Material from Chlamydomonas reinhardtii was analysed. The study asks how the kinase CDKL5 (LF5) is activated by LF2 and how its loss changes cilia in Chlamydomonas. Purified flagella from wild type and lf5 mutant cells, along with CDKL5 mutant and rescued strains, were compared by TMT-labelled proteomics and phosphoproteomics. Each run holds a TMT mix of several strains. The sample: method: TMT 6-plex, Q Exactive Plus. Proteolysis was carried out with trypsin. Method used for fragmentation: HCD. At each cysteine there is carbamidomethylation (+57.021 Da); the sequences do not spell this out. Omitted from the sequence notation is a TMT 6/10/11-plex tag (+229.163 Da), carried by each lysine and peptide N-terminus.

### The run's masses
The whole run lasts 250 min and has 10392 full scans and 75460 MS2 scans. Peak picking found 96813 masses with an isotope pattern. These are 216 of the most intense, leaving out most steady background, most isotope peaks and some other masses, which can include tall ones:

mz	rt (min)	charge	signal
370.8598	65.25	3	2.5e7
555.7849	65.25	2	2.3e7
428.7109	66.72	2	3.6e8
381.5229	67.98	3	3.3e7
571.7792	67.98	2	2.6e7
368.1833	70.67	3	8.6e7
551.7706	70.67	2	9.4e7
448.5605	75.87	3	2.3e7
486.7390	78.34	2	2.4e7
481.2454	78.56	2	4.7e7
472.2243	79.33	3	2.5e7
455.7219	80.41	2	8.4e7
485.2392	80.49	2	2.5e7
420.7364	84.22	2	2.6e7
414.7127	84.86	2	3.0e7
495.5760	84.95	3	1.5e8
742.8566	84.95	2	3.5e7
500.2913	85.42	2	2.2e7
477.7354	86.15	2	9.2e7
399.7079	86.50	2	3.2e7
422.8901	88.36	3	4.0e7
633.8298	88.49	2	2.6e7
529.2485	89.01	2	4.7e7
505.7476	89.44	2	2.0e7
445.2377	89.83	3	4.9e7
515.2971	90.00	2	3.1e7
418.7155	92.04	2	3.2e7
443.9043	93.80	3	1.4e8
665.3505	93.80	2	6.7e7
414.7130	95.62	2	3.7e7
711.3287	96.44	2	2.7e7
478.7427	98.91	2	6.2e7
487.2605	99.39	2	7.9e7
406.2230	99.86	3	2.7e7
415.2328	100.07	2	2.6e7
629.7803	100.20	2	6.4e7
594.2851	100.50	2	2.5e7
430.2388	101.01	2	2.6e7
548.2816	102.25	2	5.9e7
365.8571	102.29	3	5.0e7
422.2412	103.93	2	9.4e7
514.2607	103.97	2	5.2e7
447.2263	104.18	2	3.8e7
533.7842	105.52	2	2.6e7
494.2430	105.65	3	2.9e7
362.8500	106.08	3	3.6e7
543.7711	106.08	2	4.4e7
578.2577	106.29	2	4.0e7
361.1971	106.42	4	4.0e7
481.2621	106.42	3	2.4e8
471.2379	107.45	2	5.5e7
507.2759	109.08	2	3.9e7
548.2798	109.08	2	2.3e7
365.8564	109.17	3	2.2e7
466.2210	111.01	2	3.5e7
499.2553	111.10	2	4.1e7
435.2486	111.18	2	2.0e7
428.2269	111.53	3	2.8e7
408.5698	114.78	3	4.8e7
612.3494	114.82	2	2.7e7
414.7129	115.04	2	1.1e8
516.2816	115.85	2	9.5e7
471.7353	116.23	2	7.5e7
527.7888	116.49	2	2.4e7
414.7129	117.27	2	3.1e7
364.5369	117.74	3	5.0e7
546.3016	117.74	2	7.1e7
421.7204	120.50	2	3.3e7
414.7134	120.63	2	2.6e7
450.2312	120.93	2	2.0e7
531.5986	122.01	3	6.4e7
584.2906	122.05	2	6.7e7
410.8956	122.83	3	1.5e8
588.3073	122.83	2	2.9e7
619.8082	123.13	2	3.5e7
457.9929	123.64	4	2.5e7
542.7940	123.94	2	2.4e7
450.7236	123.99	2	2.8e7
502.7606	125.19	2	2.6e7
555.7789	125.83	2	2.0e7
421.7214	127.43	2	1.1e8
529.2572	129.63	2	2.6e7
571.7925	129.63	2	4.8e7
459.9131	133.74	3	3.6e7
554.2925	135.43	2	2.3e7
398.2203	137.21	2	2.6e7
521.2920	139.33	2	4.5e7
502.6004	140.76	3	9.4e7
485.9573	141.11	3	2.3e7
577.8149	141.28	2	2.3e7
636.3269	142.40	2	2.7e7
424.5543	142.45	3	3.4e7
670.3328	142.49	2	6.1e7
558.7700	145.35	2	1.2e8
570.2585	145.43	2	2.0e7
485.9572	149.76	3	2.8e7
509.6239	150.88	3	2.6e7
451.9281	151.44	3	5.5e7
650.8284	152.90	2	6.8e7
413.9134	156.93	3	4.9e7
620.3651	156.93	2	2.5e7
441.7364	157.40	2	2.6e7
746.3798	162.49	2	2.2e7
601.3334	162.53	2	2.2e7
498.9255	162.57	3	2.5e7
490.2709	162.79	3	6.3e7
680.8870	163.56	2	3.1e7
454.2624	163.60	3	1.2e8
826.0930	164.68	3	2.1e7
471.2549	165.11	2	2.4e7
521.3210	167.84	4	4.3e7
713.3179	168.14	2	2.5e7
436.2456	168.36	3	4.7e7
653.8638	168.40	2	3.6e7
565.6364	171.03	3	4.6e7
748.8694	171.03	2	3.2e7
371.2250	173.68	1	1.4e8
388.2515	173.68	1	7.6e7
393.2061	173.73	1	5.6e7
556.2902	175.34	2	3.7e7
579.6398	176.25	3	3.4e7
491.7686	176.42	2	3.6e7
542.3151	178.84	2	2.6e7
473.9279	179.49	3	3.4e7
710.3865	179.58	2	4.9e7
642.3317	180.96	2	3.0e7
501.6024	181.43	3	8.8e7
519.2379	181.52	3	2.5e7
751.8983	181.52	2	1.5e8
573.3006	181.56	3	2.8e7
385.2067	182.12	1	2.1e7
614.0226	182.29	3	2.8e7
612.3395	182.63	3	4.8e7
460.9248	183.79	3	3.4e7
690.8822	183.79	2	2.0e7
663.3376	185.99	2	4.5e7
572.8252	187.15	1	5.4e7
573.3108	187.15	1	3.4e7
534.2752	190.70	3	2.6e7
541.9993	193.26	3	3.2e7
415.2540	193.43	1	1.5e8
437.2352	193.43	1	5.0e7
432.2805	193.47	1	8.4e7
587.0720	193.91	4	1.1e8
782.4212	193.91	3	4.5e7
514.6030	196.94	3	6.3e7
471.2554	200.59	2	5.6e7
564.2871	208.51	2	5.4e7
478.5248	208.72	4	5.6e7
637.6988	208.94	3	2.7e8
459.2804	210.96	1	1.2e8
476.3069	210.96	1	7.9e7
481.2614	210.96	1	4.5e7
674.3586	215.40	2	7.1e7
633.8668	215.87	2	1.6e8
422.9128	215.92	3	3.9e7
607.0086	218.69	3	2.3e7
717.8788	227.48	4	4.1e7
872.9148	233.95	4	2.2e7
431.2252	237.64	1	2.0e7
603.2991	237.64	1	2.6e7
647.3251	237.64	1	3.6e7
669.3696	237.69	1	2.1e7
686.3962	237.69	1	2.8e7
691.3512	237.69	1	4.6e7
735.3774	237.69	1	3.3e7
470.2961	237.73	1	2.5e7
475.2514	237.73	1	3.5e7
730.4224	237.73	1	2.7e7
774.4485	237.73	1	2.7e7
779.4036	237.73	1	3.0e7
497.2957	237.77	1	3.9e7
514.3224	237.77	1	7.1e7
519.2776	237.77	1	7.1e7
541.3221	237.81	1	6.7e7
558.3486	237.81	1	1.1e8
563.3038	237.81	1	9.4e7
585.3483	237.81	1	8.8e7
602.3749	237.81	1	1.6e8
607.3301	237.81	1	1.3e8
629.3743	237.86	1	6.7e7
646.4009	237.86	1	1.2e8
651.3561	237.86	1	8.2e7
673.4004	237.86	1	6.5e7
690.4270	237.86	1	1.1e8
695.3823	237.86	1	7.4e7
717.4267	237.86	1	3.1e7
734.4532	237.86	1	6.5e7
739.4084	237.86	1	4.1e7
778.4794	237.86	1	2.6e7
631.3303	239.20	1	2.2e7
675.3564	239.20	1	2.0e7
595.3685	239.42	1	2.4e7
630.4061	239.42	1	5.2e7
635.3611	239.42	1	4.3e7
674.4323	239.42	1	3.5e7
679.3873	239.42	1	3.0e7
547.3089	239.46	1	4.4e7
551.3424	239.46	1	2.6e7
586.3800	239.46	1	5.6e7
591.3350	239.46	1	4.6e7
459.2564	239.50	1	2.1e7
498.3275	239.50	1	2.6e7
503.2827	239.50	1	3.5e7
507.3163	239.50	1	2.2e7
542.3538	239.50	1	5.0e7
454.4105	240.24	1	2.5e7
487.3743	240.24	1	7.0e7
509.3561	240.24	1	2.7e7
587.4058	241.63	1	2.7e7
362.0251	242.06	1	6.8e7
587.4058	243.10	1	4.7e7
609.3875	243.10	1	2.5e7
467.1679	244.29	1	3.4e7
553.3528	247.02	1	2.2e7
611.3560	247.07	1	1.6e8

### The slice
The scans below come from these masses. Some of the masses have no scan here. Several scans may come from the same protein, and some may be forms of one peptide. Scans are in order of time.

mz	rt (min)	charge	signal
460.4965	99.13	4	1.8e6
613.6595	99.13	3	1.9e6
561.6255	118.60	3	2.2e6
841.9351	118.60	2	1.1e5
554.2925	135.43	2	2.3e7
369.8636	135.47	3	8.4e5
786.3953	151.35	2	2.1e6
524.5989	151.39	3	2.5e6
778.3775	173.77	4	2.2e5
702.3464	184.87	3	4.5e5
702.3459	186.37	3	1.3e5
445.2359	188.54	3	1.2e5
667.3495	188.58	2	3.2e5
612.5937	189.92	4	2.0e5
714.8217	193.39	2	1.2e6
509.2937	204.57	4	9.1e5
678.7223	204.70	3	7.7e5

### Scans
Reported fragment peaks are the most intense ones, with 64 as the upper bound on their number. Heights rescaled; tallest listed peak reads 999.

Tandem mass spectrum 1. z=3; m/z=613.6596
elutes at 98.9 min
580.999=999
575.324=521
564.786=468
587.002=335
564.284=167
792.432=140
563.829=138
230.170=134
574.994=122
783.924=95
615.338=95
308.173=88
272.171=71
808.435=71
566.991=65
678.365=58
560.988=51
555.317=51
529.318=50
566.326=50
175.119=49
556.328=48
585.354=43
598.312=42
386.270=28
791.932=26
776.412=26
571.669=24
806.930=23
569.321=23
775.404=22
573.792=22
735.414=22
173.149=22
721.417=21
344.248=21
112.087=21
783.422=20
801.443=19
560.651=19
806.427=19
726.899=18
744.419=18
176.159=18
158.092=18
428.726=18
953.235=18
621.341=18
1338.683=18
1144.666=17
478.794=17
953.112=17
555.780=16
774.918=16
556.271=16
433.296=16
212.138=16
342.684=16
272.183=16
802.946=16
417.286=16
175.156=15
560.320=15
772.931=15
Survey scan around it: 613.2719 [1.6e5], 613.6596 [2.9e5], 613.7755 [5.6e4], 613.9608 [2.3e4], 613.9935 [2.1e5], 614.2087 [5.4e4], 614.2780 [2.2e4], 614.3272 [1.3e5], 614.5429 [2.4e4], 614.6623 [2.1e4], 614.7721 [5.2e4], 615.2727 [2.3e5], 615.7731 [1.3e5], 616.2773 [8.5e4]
Likeliest peptide: RNDS[Phospho]TAQQKPR (98%)
From: TmcB/TmcC TPR repeats domain-containing protein (CHLRE_01g003950v5, A0A2K3E4X2)
Matched peaks: precursor-98^3 at 580.999; y8-98^2 at 563.829; intact tag at 230.170; b3 at 615.338; b3^2 at 308.173; y2 at 272.171; y10-98^2 at 678.365; y7^2 at 529.318; y1 at 175.119; b3-17 at 598.312; b1 at 386.270; b9-98^2 at 735.414; Imm-R-17 at 112.087; y1-17 at 158.092; b6-98^2 at 428.726; y9-98^2 at 621.341; y6^2 at 478.794; b4-98^2 at 342.684

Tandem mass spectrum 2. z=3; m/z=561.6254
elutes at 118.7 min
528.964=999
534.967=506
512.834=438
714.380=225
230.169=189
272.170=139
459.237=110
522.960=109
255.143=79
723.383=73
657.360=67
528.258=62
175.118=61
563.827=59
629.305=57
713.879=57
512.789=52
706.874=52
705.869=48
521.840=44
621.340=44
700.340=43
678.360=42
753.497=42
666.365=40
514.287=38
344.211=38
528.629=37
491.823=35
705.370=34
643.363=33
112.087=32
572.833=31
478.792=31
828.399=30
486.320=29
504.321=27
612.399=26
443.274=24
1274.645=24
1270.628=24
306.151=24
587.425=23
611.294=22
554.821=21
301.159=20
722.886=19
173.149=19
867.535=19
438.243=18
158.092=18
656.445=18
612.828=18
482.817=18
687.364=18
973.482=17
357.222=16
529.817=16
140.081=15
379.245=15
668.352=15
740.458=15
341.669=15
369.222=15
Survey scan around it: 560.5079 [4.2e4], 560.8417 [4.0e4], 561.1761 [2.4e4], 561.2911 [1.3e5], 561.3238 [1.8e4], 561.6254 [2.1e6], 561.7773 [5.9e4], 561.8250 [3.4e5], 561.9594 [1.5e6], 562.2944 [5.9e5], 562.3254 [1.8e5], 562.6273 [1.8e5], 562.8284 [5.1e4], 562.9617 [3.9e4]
Relative to scan 1, the neutral mass is about 156.10 Da lighter. The peaks in common include that scan's y1, y2 and y6^2. Shifted by that mass: that scan's b3 to 459.237 (b2 here).
Likeliest peptide: NDS[Phospho]TAQQKPR (85%); alternatively NDST[Phospho]AQQKPR (15%)
From: TmcB/TmcC TPR repeats domain-containing protein (CHLRE_01g003950v5, A0A2K3E4X2)
Matched peaks (first sequence): precursor-98^3 at 528.964; intact tag at 230.169; y2 at 272.170; b2 at 459.237; y2-17 at 255.143; b8-98^2 at 657.360; b3-98 at 528.258; y1 at 175.118; y8-98^2 at 563.827; b4-98 at 629.305; y9-98^2 at 621.340; b5-98 at 700.340; b1 at 344.211; Imm-R-17 at 112.087; y6^2 at 478.792; b6-98 at 828.399; int(QK) at 486.320; y3-17 at 612.399; y5^2 at 443.274; y1-17 at 158.092; y4^2 at 379.245; y4-17 at 740.458

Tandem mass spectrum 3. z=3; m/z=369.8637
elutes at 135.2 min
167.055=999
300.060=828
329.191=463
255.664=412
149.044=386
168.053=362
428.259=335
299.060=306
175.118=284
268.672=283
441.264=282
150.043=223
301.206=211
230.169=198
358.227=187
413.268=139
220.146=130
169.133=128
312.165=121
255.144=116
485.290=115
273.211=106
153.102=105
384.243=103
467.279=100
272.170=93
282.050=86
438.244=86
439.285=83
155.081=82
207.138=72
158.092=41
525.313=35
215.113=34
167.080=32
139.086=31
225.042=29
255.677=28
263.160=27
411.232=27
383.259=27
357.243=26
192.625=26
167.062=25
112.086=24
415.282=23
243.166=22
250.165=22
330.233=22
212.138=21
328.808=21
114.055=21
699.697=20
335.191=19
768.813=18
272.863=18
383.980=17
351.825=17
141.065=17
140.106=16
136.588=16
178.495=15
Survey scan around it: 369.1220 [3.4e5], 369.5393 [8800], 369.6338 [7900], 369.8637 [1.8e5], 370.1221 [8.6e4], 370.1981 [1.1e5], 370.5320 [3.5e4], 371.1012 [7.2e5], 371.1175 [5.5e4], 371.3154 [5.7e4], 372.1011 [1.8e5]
Likeliest peptide: AT[Phospho]TPVGPR (65%); alternatively ATT[Phospho]PVGPR (35%)
From: TmcB/TmcC TPR repeats domain-containing protein (CHLRE_01g003950v5, A0A2K3E4X2)
Matched peaks (first sequence): y3 at 329.191; y4 at 428.259; y1 at 175.118; b1 at 301.206; intact tag at 230.169; y3-17 at 312.165; y2-17 at 255.144; b3-98 at 485.290; a1 at 273.211; b2-98 at 384.243; y2 at 272.170; y1-17 at 158.092; y5 at 525.313; y5^2 at 263.160; y4-17 at 411.232; Imm-R-17 at 112.086; y2^2 at 136.588

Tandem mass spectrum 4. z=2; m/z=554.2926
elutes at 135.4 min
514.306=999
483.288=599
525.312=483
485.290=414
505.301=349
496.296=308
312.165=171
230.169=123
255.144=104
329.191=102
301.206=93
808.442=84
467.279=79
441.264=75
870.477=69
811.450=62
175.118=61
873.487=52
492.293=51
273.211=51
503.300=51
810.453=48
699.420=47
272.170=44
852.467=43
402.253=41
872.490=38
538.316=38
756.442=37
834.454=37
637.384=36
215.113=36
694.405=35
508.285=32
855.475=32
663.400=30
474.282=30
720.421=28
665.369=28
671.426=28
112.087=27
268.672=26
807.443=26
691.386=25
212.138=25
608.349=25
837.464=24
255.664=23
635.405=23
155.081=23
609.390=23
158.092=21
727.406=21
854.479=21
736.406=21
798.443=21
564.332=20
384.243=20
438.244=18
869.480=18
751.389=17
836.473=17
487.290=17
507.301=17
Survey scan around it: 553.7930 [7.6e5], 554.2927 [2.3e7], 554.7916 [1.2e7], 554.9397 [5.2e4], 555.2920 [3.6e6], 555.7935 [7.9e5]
Likeliest peptide: ATT[Phospho]PVGPR (99%)
From: TmcB/TmcC TPR repeats domain-containing protein (CHLRE_01g003950v5, A0A2K3E4X2)
Matched peaks: y5 at 525.312; b3-98 at 485.290; precursor-98^2 at 505.301; y3-17 at 312.165; intact tag at 230.169; y2-17 at 255.144; y3 at 329.191; b1 at 301.206; y1 at 175.118; a1 at 273.211; y2 at 272.170; b2 at 402.253; y5-17 at 508.285; Imm-R-17 at 112.087; y6-98 at 608.349; y1-17 at 158.092; b2-18 at 384.243

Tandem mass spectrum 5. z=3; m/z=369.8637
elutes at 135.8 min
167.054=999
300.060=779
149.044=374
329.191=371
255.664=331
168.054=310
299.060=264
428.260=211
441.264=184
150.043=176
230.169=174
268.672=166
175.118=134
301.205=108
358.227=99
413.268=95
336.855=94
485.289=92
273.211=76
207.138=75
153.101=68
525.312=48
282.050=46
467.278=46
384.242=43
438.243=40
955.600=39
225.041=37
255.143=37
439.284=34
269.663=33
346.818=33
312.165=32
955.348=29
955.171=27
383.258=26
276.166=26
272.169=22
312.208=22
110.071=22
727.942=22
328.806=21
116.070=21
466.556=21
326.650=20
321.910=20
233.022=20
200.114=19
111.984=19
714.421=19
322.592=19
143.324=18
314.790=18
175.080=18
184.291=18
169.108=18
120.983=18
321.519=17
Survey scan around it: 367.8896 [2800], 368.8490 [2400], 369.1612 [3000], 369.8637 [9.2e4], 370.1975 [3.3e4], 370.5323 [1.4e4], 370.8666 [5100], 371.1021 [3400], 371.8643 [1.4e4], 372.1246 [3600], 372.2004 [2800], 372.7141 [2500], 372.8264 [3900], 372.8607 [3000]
Same neutral mass as scan 4, in a different charge state and at about the same time. Shared peaks include scan 4's b1, y1, y2, y3 and y5.
Likeliest peptide: ATT[Phospho]PVGPR (55%); alternatively AT[Phospho]TPVGPR (45%)
From: TmcB/TmcC TPR repeats domain-containing protein (CHLRE_01g003950v5, A0A2K3E4X2)
Matched peaks (first sequence): y3 at 329.191; y4 at 428.260; intact tag at 230.169; y1 at 175.118; b1 at 301.205; b3-98 at 485.289; a1 at 273.211; y5 at 525.312; b2-18 at 384.242; y2-17 at 255.143; y3-17 at 312.165; y2 at 272.169

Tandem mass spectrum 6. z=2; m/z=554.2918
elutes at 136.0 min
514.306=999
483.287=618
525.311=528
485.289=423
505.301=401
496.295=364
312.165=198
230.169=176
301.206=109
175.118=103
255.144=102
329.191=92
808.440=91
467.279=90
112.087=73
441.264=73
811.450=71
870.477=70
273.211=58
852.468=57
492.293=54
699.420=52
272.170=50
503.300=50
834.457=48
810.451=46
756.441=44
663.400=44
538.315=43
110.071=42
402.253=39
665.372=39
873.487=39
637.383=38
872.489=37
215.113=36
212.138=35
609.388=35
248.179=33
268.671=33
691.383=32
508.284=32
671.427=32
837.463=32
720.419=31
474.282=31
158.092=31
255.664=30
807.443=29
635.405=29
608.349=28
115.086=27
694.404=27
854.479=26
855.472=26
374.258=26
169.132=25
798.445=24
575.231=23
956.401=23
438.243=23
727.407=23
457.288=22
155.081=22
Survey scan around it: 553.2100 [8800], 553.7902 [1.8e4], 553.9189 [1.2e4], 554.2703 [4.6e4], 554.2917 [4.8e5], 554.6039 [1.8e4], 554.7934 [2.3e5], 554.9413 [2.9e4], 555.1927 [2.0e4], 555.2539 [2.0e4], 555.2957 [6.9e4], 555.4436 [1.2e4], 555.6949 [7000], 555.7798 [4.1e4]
The same precursor as scan 4. The peaks in common include that scan's b1, b2, y1, y2, y3 and y5.
Likeliest peptide: ATT[Phospho]PVGPR (99%)
From: TmcB/TmcC TPR repeats domain-containing protein (CHLRE_01g003950v5, A0A2K3E4X2)
Matched peaks: y5 at 525.311; b3-98 at 485.289; precursor-98^2 at 505.301; y3-17 at 312.165; intact tag at 230.169; b1 at 301.206; y1 at 175.118; y2-17 at 255.144; y3 at 329.191; Imm-R-17 at 112.087; a1 at 273.211; y2 at 272.170; b2 at 402.253; y5-17 at 508.284; y1-17 at 158.092; y6-98 at 608.349; a2 at 374.258

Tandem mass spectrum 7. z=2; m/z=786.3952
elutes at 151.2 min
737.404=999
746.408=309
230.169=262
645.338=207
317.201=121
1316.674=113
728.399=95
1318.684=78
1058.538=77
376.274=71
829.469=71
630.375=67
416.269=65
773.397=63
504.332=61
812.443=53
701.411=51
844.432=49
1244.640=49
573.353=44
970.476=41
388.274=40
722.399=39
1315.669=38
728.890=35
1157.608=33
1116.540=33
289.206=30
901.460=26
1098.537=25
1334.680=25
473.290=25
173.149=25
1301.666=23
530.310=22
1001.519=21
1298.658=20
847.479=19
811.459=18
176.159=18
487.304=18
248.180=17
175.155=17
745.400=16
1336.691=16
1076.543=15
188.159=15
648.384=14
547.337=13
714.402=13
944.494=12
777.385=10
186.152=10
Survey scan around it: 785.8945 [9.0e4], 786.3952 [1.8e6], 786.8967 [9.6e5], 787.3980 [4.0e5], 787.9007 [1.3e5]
Likeliest peptide: SVGGDQAGS[Phospho]QK (99%)
From: TmcB/TmcC TPR repeats domain-containing protein (CHLRE_01g003950v5, A0A2K3E4X2)
Matched peaks: precursor-98^2 at 737.404; intact tag at 230.169; b5 at 645.338; b1 at 317.201; y9-98 at 1058.538; y1 at 376.274; y6-98 at 829.469; y4-98 at 630.375; b2 at 416.269; b6 at 773.397; y2 at 504.332; y5-98 at 701.411; b7 at 844.432; y3-98 at 573.353; b9-98 at 970.476; a2 at 388.274; y10-98 at 1157.608; a1 at 289.206; b8 at 901.460; b10-98 at 1098.537; b3 at 473.290; b4 at 530.310; y8-98 at 1001.519; y2-17 at 487.304; a6 at 745.400; y7-98 at 944.494; precursor-18^2 at 777.385

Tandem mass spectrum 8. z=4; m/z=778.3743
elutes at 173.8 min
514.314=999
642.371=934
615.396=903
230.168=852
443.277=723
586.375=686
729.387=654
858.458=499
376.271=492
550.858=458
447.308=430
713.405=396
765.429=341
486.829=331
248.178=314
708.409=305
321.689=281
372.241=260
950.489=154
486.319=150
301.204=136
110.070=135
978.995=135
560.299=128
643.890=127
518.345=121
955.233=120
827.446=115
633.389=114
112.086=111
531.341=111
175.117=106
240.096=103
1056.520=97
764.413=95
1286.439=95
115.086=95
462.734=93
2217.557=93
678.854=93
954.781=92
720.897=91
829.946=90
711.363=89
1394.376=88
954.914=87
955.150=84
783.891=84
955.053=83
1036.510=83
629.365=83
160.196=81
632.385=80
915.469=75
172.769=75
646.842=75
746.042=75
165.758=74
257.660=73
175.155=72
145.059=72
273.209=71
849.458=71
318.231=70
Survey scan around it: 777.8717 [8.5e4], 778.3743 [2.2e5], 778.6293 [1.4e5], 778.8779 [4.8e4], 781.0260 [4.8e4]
Likeliest peptide: AAAAQANNDGS[Phospho]DGENEDAGAKPAAK (90%)
From: TmcB/TmcC TPR repeats domain-containing protein (CHLRE_01g003950v5, A0A2K3E4X2)
Matched peaks: b4 at 514.314; b5 at 642.371; y4 at 615.396; intact tag at 230.168; b3 at 443.277; y8^2 at 586.375; y13^2 at 858.458; y1 at 376.271; y7^2 at 550.858; y2 at 447.308; b6 at 713.405; y11^2 at 765.429; y5^2 at 486.829; y10^2 at 708.409; b2 at 372.241; y15-98^2 at 950.489; a4 at 486.319; b1 at 301.204; y16-98^2 at 978.995; y9^2 at 643.890; y3 at 518.345; b7 at 827.446; b9 at 1056.520; y12^2 at 829.946; y17-98^2 at 1036.510; a1 at 273.209; y13-18^2 at 849.458

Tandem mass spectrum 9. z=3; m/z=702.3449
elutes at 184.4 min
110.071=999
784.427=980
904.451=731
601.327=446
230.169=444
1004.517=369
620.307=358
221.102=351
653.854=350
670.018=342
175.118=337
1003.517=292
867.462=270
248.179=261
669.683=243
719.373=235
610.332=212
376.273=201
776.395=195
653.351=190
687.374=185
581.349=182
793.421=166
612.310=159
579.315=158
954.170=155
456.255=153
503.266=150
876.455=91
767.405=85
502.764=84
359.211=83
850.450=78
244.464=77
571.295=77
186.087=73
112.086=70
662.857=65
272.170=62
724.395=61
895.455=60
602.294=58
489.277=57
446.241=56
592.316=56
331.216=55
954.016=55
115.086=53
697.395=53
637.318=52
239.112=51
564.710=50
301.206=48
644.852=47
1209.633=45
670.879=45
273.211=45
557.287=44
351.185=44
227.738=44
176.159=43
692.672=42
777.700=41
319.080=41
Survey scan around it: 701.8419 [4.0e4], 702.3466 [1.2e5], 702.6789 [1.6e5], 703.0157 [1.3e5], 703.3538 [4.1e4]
Likeliest peptide: ESSSVGQVHT[Phospho]PPTGGSLR (99%)
From: TmcB/TmcC TPR repeats domain-containing protein (CHLRE_01g003950v5, A0A2K3E4X2)
Matched peaks: Imm-H at 110.071; y8 at 784.427; b7 at 904.451; intact tag at 230.169; y10-98 at 1004.517; b4 at 620.307; precursor-98^3 iso1 at 670.018; y1 at 175.118; b8 at 1003.517; y9-98 at 867.462; precursor-98^3 at 669.683; b5 at 719.373; b6 at 776.395; y7 at 687.374; b10-98^2 at 612.310; a7 at 876.455; y8-17 at 767.405; y10-98^2 at 502.764; b1 at 359.211; int(GQ) at 186.087; Imm-R-17 at 112.086; b4-18 at 602.294; y5 at 489.277; b2 at 446.241; a1 at 331.216; int(HT[Phospho]) at 319.080

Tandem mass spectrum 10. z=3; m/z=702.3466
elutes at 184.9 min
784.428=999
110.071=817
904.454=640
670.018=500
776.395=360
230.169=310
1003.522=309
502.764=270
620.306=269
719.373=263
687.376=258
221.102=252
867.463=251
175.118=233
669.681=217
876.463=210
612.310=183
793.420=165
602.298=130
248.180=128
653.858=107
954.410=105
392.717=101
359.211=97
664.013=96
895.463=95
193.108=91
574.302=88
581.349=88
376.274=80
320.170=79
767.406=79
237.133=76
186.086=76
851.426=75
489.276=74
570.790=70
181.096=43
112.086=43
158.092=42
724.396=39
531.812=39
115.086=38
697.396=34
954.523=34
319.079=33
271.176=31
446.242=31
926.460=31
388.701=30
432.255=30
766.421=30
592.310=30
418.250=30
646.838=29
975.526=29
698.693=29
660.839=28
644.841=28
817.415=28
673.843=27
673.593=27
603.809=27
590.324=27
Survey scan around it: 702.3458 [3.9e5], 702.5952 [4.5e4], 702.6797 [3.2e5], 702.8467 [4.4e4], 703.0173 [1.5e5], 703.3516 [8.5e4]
Same precursor as scan 9. The peaks in common include that scan's b5, b6, b7, b8, y1, y5, y7 and y8.
Likeliest peptide: ESSSVGQVHT[Phospho]PPTGGSLR (99%)
From: TmcB/TmcC TPR repeats domain-containing protein (CHLRE_01g003950v5, A0A2K3E4X2)
Matched peaks: y8 at 784.428; Imm-H at 110.071; b7 at 904.454; precursor-98^3 iso1 at 670.018; b6 at 776.395; intact tag at 230.169; b8 at 1003.522; y10-98^2 at 502.764; b4 at 620.306; b5 at 719.373; y7 at 687.376; y9-98 at 867.463; y1 at 175.118; precursor-98^3 at 669.681; a7 at 876.463; b10-98^2 at 612.310; b4-18 at 602.298; y8^2 at 392.717; b1 at 359.211; y8-17 at 767.406; int(VH) at 237.133; int(GQ) at 186.086; y5 at 489.276; b9^2 at 570.790; Imm-R-17 at 112.086; y1-17 at 158.092; int(HT[Phospho]) at 319.079; y2-17 at 271.176; b2 at 446.242; y4 at 432.255; y8-18 at 766.421; a4 at 592.310; a2 at 418.250; a8 at 975.526; b11-98^2 at 660.839; y13-98^2 at 644.841; y6 at 590.324

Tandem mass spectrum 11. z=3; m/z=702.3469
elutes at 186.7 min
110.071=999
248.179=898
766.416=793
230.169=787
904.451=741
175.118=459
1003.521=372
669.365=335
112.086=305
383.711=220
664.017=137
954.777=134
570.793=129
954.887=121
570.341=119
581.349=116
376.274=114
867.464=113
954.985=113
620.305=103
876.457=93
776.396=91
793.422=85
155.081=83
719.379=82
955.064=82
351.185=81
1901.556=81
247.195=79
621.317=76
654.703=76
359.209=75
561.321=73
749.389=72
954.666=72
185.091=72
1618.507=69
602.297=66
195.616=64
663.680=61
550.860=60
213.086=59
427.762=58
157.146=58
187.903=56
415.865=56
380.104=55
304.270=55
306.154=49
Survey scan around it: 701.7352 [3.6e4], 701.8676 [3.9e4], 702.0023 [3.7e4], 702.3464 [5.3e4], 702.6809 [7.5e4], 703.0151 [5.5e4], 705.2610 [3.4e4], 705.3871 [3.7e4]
The same precursor as scan 10, but 2 min later. A modification may sit on another residue here, which would move the fragments between the two sites. The peaks in common include that scan's b1, b4, b5, b6, b7, b8, b9^2 and y1.
Likeliest peptide: ESSSVGQVHTPPTGGS[Phospho]LR (50%); alternatively ESSSVGQVHTPPT[Phospho]GGSLR (45%)
From: TmcB/TmcC TPR repeats domain-containing protein (CHLRE_01g003950v5, A0A2K3E4X2)
Matched peaks (first sequence): Imm-H at 110.071; y8-98 at 766.416; intact tag at 230.169; b7 at 904.451; y1 at 175.118; b8 at 1003.521; y7-98 at 669.365; Imm-R-17 at 112.086; y8-98^2 at 383.711; b9^2 at 570.793; y9-98 at 867.464; b4 at 620.305; a7 at 876.457; b6 at 776.396; b5 at 719.379; b10^2 at 621.317; b1 at 359.209; b4-18 at 602.297

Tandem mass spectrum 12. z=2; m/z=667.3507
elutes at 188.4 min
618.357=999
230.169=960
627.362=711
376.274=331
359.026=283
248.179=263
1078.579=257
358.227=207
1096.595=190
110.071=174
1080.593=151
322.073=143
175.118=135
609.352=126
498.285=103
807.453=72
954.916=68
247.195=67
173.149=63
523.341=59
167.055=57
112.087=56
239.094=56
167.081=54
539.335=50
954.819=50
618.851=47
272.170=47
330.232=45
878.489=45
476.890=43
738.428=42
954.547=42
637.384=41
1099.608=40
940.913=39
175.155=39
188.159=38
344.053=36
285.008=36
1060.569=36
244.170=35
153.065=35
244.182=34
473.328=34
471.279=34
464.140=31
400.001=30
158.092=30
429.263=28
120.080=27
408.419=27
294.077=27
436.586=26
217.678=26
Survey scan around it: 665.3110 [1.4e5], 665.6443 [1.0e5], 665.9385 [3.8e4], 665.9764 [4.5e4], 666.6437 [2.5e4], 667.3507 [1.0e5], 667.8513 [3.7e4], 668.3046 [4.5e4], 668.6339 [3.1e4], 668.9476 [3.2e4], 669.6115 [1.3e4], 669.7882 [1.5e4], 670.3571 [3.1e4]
Likeliest peptide: QAS[Phospho]TNFK (98%)
From: TmcB/TmcC TPR repeats domain-containing protein (CHLRE_01g003950v5, A0A2K3E4X2)
Matched peaks: precursor-98^2 at 618.357; intact tag at 230.169; y1 at 376.274; b1 at 358.227; b3-98 at 498.285; y5-98 at 807.453; y2 at 523.341; a1 at 330.232; y6-98 at 878.489; y4 at 738.428; y3 at 637.384; b2 at 429.263; Imm-F at 120.080

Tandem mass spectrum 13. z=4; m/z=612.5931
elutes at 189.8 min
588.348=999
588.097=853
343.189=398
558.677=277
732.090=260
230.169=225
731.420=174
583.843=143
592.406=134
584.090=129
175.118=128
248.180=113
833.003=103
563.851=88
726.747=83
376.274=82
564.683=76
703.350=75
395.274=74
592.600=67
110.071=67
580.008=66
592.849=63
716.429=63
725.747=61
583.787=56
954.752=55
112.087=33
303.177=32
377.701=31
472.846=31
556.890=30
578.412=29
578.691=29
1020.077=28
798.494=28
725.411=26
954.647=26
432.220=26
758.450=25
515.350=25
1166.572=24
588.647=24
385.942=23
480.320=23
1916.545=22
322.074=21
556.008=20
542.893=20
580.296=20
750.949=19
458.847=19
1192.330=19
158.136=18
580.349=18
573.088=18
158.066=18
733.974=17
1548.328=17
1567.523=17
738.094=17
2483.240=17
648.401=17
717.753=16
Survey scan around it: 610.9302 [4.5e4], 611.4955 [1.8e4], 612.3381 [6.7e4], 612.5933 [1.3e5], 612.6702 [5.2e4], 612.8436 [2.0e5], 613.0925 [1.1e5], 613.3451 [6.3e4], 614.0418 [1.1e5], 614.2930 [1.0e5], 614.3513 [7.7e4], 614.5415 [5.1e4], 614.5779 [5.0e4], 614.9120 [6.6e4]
Likeliest peptide: KKPAAPWES[Phospho]PREGAR (99%)
From: TmcB/TmcC TPR repeats domain-containing protein (CHLRE_01g003950v5, A0A2K3E4X2)
Matched peaks: precursor-98^4 iso1 at 588.348; precursor-98^4 at 588.097; y6^2 at 343.189; intact tag at 230.169; b5^2 at 592.406; y1 at 175.118; b9-98^2 at 833.003; y13-98^2 at 703.350; b5^3 at 395.274; y10-98^2 at 583.787; Imm-R-17 at 112.087; y3 at 303.177; y7-98^2 at 377.701; b2^2 at 472.846; b4^2 at 556.890; b8^2 at 798.494; y4 at 432.220; y10-98 at 1166.572; b7^2 at 733.974

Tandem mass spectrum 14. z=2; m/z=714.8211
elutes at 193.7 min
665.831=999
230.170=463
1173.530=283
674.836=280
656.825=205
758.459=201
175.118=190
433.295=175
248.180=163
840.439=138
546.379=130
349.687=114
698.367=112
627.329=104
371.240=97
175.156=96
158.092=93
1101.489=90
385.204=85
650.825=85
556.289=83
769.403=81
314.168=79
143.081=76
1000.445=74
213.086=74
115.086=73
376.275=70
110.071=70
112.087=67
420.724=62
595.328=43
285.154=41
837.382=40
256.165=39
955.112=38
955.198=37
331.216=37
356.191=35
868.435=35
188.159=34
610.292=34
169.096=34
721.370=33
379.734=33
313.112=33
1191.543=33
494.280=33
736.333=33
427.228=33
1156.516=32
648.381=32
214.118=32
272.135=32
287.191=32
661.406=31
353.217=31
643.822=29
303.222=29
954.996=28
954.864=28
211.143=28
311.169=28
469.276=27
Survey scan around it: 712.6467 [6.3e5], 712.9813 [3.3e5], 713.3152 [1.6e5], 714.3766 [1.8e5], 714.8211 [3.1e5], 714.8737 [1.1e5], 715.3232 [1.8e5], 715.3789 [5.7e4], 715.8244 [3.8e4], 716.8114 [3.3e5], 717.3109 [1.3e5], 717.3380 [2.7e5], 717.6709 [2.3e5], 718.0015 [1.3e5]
Likeliest peptide: TYTGS[Phospho]FSSGGR (95%)
From: TmcB/TmcC TPR repeats domain-containing protein (CHLRE_01g003950v5, A0A2K3E4X2)
Matched peaks: precursor-98^2 at 665.831; intact tag at 230.170; y1 at 175.118; y1-17 at 158.092; y10-98 at 1000.445; Imm-R-17 at 112.087; b3 at 595.328; y9-98 at 837.382; b1 at 331.216; b6-98 at 868.435; y6 at 610.292; b5-98 at 721.370; b2 at 494.280; y8-98 at 736.333; y3-17 at 272.135; a1 at 303.222

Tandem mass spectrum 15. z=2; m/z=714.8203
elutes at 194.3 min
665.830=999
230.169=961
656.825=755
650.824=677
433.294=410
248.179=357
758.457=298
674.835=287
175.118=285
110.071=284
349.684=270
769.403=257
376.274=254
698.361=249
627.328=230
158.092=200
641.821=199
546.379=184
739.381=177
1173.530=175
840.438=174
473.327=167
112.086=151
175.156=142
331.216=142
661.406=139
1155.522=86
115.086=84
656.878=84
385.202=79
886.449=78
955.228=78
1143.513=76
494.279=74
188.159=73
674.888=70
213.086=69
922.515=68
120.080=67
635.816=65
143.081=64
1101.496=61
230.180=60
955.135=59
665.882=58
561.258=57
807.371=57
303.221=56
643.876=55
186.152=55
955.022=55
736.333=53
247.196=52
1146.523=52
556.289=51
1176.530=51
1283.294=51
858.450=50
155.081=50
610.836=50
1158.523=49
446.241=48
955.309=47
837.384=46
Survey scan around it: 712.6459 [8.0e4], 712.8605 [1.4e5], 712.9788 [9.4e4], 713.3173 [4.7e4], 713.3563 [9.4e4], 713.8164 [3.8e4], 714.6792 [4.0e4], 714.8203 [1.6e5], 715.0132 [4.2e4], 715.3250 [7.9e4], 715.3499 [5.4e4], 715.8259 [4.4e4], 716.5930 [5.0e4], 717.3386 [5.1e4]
The same precursor as scan 14. A modification may sit on another residue here, which would move the fragments between the two sites. The peaks in common include that scan's b1, b2 and y1.
Likeliest peptide: TYTGSFSS[Phospho]GGR (55%); alternatively TYTGSFS[Phospho]SGGR (45%)
From: TmcB/TmcC TPR repeats domain-containing protein (CHLRE_01g003950v5, A0A2K3E4X2)
Matched peaks (first sequence): precursor-98^2 at 665.830; intact tag at 230.169; y1 at 175.118; y1-17 at 158.092; b5 at 739.381; Imm-R-17 at 112.086; b1 at 331.216; b6 at 886.449; b2 at 494.279; Imm-F at 120.080; a1 at 303.221; y8-98 at 736.333; a6 at 858.450; y9-98 at 837.384

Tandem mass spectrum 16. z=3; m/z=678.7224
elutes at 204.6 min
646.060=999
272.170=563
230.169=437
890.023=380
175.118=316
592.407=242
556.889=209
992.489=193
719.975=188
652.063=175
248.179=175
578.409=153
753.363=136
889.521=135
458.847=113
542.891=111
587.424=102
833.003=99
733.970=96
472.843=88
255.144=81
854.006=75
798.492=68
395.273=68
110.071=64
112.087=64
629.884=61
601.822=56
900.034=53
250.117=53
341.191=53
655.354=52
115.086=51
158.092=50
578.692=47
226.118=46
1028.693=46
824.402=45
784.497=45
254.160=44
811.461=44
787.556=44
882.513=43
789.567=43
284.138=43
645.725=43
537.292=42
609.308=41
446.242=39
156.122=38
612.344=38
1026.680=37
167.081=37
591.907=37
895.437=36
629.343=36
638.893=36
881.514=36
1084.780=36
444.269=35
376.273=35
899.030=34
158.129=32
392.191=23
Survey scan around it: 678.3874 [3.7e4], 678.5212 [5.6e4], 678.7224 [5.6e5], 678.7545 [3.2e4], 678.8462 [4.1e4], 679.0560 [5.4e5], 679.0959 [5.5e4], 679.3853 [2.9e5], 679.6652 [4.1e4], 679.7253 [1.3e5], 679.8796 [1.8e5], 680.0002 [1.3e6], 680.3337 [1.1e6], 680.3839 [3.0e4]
Compared with scan 13, this peptide measures about 413.20 Da lighter. Shared peaks include that scan's b2^2, b4^2, b5^2, b7^2, b8^2 and y1.
Likeliest peptide: KKPAAPWES[Phospho]PR (99%)
From: TmcB/TmcC TPR repeats domain-containing protein (CHLRE_01g003950v5, A0A2K3E4X2)
Matched peaks: precursor-98^3 at 646.060; y2 at 272.170; intact tag at 230.169; y1 at 175.118; b5^2 at 592.407; b4^2 at 556.889; y9-98 at 992.489; y6-98 at 753.363; b1 at 587.424; b9-98^2 at 833.003; b7^2 at 733.970; b2^2 at 472.843; y2-17 at 255.144; b8^2 at 798.492; Imm-R-17 at 112.087; y3-98 at 341.191; y1-17 at 158.092; y7-98 at 824.402; y2-18 at 254.160; int(PW) at 284.138; y8-98 at 895.437

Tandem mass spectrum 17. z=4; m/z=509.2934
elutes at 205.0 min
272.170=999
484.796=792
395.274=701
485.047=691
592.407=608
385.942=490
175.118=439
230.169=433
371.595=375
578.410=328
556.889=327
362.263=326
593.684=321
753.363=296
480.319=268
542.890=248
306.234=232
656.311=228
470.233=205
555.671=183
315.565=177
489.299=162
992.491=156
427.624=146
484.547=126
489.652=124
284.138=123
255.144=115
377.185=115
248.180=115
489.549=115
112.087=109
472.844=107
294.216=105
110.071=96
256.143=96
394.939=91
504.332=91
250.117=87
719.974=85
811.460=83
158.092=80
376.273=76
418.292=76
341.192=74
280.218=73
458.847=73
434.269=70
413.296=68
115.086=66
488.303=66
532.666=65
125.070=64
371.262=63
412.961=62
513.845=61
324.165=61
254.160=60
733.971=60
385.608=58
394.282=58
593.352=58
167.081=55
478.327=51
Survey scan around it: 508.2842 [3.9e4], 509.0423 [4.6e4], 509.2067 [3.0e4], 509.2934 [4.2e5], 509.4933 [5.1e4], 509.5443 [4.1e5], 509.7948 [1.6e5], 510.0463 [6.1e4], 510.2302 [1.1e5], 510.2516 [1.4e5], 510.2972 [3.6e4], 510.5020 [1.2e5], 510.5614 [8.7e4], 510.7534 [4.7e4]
Same neutral mass as scan 16, in a different charge state and at about the same time. The peaks in common include scan 16's b2^2, b4^2, b5^2, b7^2, y1 and y2.
Likeliest peptide: KKPAAPWES[Phospho]PR (99%)
From: TmcB/TmcC TPR repeats domain-containing protein (CHLRE_01g003950v5, A0A2K3E4X2)
Matched peaks: y2 at 272.170; precursor-98^4 at 484.796; b5^3 at 395.274; precursor-98^4 iso1 at 485.047; b5^2 at 592.407; y1 at 175.118; intact tag at 230.169; b4^3 at 371.595; b4^2 at 556.889; y6-98 at 753.363; y5-98 at 656.311; y4-98 at 470.233; b2^3 at 315.565; y9-98 at 992.491; b6^3 at 427.624; b7^3 at 489.652; int(PW) at 284.138; y2-17 at 255.144; y6-98^2 at 377.185; Imm-R-17 at 112.087; b2^2 at 472.844; b1^2 at 294.216; int(PW-28) at 256.143; y1-17 at 158.092; y3-98 at 341.192; b8^3 at 532.666; y2-18 at 254.160; b7^2 at 733.971

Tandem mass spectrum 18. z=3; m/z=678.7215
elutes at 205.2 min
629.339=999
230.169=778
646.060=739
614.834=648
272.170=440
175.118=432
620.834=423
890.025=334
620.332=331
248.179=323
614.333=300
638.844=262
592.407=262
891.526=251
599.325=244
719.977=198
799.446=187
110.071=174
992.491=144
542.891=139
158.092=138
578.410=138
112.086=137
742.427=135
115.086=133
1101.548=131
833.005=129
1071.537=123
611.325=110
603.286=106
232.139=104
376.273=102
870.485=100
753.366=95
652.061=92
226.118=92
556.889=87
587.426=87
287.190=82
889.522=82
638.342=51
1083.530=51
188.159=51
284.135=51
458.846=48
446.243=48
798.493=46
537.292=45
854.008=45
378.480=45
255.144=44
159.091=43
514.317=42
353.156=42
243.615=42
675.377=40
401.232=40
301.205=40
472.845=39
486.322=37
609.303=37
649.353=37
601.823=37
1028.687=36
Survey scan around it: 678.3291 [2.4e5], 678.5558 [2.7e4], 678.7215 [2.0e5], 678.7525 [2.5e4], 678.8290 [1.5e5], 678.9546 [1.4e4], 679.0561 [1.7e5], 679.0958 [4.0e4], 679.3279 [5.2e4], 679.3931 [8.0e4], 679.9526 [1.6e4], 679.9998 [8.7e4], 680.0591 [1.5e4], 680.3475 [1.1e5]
The same neutral mass as scan 17, in a different charge state and at about the same time. Recurring here: that scan's b2^2, b4^2, b5^2, y1 and y2.
Likeliest peptide: KKPAAPWES[Phospho]PR (99%)
From: TmcB/TmcC TPR repeats domain-containing protein (CHLRE_01g003950v5, A0A2K3E4X2)
Matched peaks: intact tag at 230.169; precursor-98^3 at 646.060; y2 at 272.170; y1 at 175.118; b5^2 at 592.407; y9-98 at 992.491; y1-17 at 158.092; Imm-R-17 at 112.086; b9-98^2 at 833.005; y6-98 at 753.366; b4^2 at 556.889; b1 at 587.426; b8^2 at 798.493; y2-17 at 255.144; Imm-W at 159.091; y10-98^2 at 675.377; b2^2 at 472.845

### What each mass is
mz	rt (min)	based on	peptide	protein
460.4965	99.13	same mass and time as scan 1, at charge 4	RNDS[Phospho]TAQQKPR	TmcB/TmcC TPR repeats domain-containing protein (A0A2K3E4X2)
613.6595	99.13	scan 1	RNDS[Phospho]TAQQKPR	TmcB/TmcC TPR repeats domain-containing protein (A0A2K3E4X2)
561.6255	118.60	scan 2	NDS[Phospho]TAQQKPR (site uncertain)	TmcB/TmcC TPR repeats domain-containing protein (A0A2K3E4X2)
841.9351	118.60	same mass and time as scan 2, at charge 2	NDS[Phospho]TAQQKPR (site uncertain)	TmcB/TmcC TPR repeats domain-containing protein (A0A2K3E4X2)
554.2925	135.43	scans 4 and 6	ATT[Phospho]PVGPR	TmcB/TmcC TPR repeats domain-containing protein (A0A2K3E4X2)
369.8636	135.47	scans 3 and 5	AT[Phospho]TPVGPR (site uncertain)	TmcB/TmcC TPR repeats domain-containing protein (A0A2K3E4X2)
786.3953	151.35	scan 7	SVGGDQAGS[Phospho]QK	TmcB/TmcC TPR repeats domain-containing protein (A0A2K3E4X2)
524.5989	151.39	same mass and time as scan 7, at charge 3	SVGGDQAGS[Phospho]QK	TmcB/TmcC TPR repeats domain-containing protein (A0A2K3E4X2)
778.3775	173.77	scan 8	AAAAQANNDGS[Phospho]DGENEDAGAKPAAK	TmcB/TmcC TPR repeats domain-containing protein (A0A2K3E4X2)
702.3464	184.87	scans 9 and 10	ESSSVGQVHT[Phospho]PPTGGSLR	TmcB/TmcC TPR repeats domain-containing protein (A0A2K3E4X2)
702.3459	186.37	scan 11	ESSSVGQVHTPPTGGS[Phospho]LR (site uncertain)	TmcB/TmcC TPR repeats domain-containing protein (A0A2K3E4X2)
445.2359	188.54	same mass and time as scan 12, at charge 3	QAS[Phospho]TNFK	TmcB/TmcC TPR repeats domain-containing protein (A0A2K3E4X2)
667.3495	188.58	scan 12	QAS[Phospho]TNFK	TmcB/TmcC TPR repeats domain-containing protein (A0A2K3E4X2)
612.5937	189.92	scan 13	KKPAAPWES[Phospho]PREGAR	TmcB/TmcC TPR repeats domain-containing protein (A0A2K3E4X2)
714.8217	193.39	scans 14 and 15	TYTGS[Phospho]FSSGGR	TmcB/TmcC TPR repeats domain-containing protein (A0A2K3E4X2)
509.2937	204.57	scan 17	KKPAAPWES[Phospho]PR	TmcB/TmcC TPR repeats domain-containing protein (A0A2K3E4X2)
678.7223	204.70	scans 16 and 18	KKPAAPWES[Phospho]PR	TmcB/TmcC TPR repeats domain-containing protein (A0A2K3E4X2)

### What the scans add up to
- Scans 1, 2, 3, 4, 5, 6, 7, 8, 9, 10, 11, 12, 13, 14, 15, 16, 17 and 18: 10 peptides of TmcB/TmcC TPR repeats domain-containing protein (CHLRE_01g003950v5, A0A2K3E4X2). These scans cover residues 1111-1118, 1388-1416, 1474-1484, 1982-2006, 2034-2048, 2081-2091 and 2496-2502 of its 2513 residues.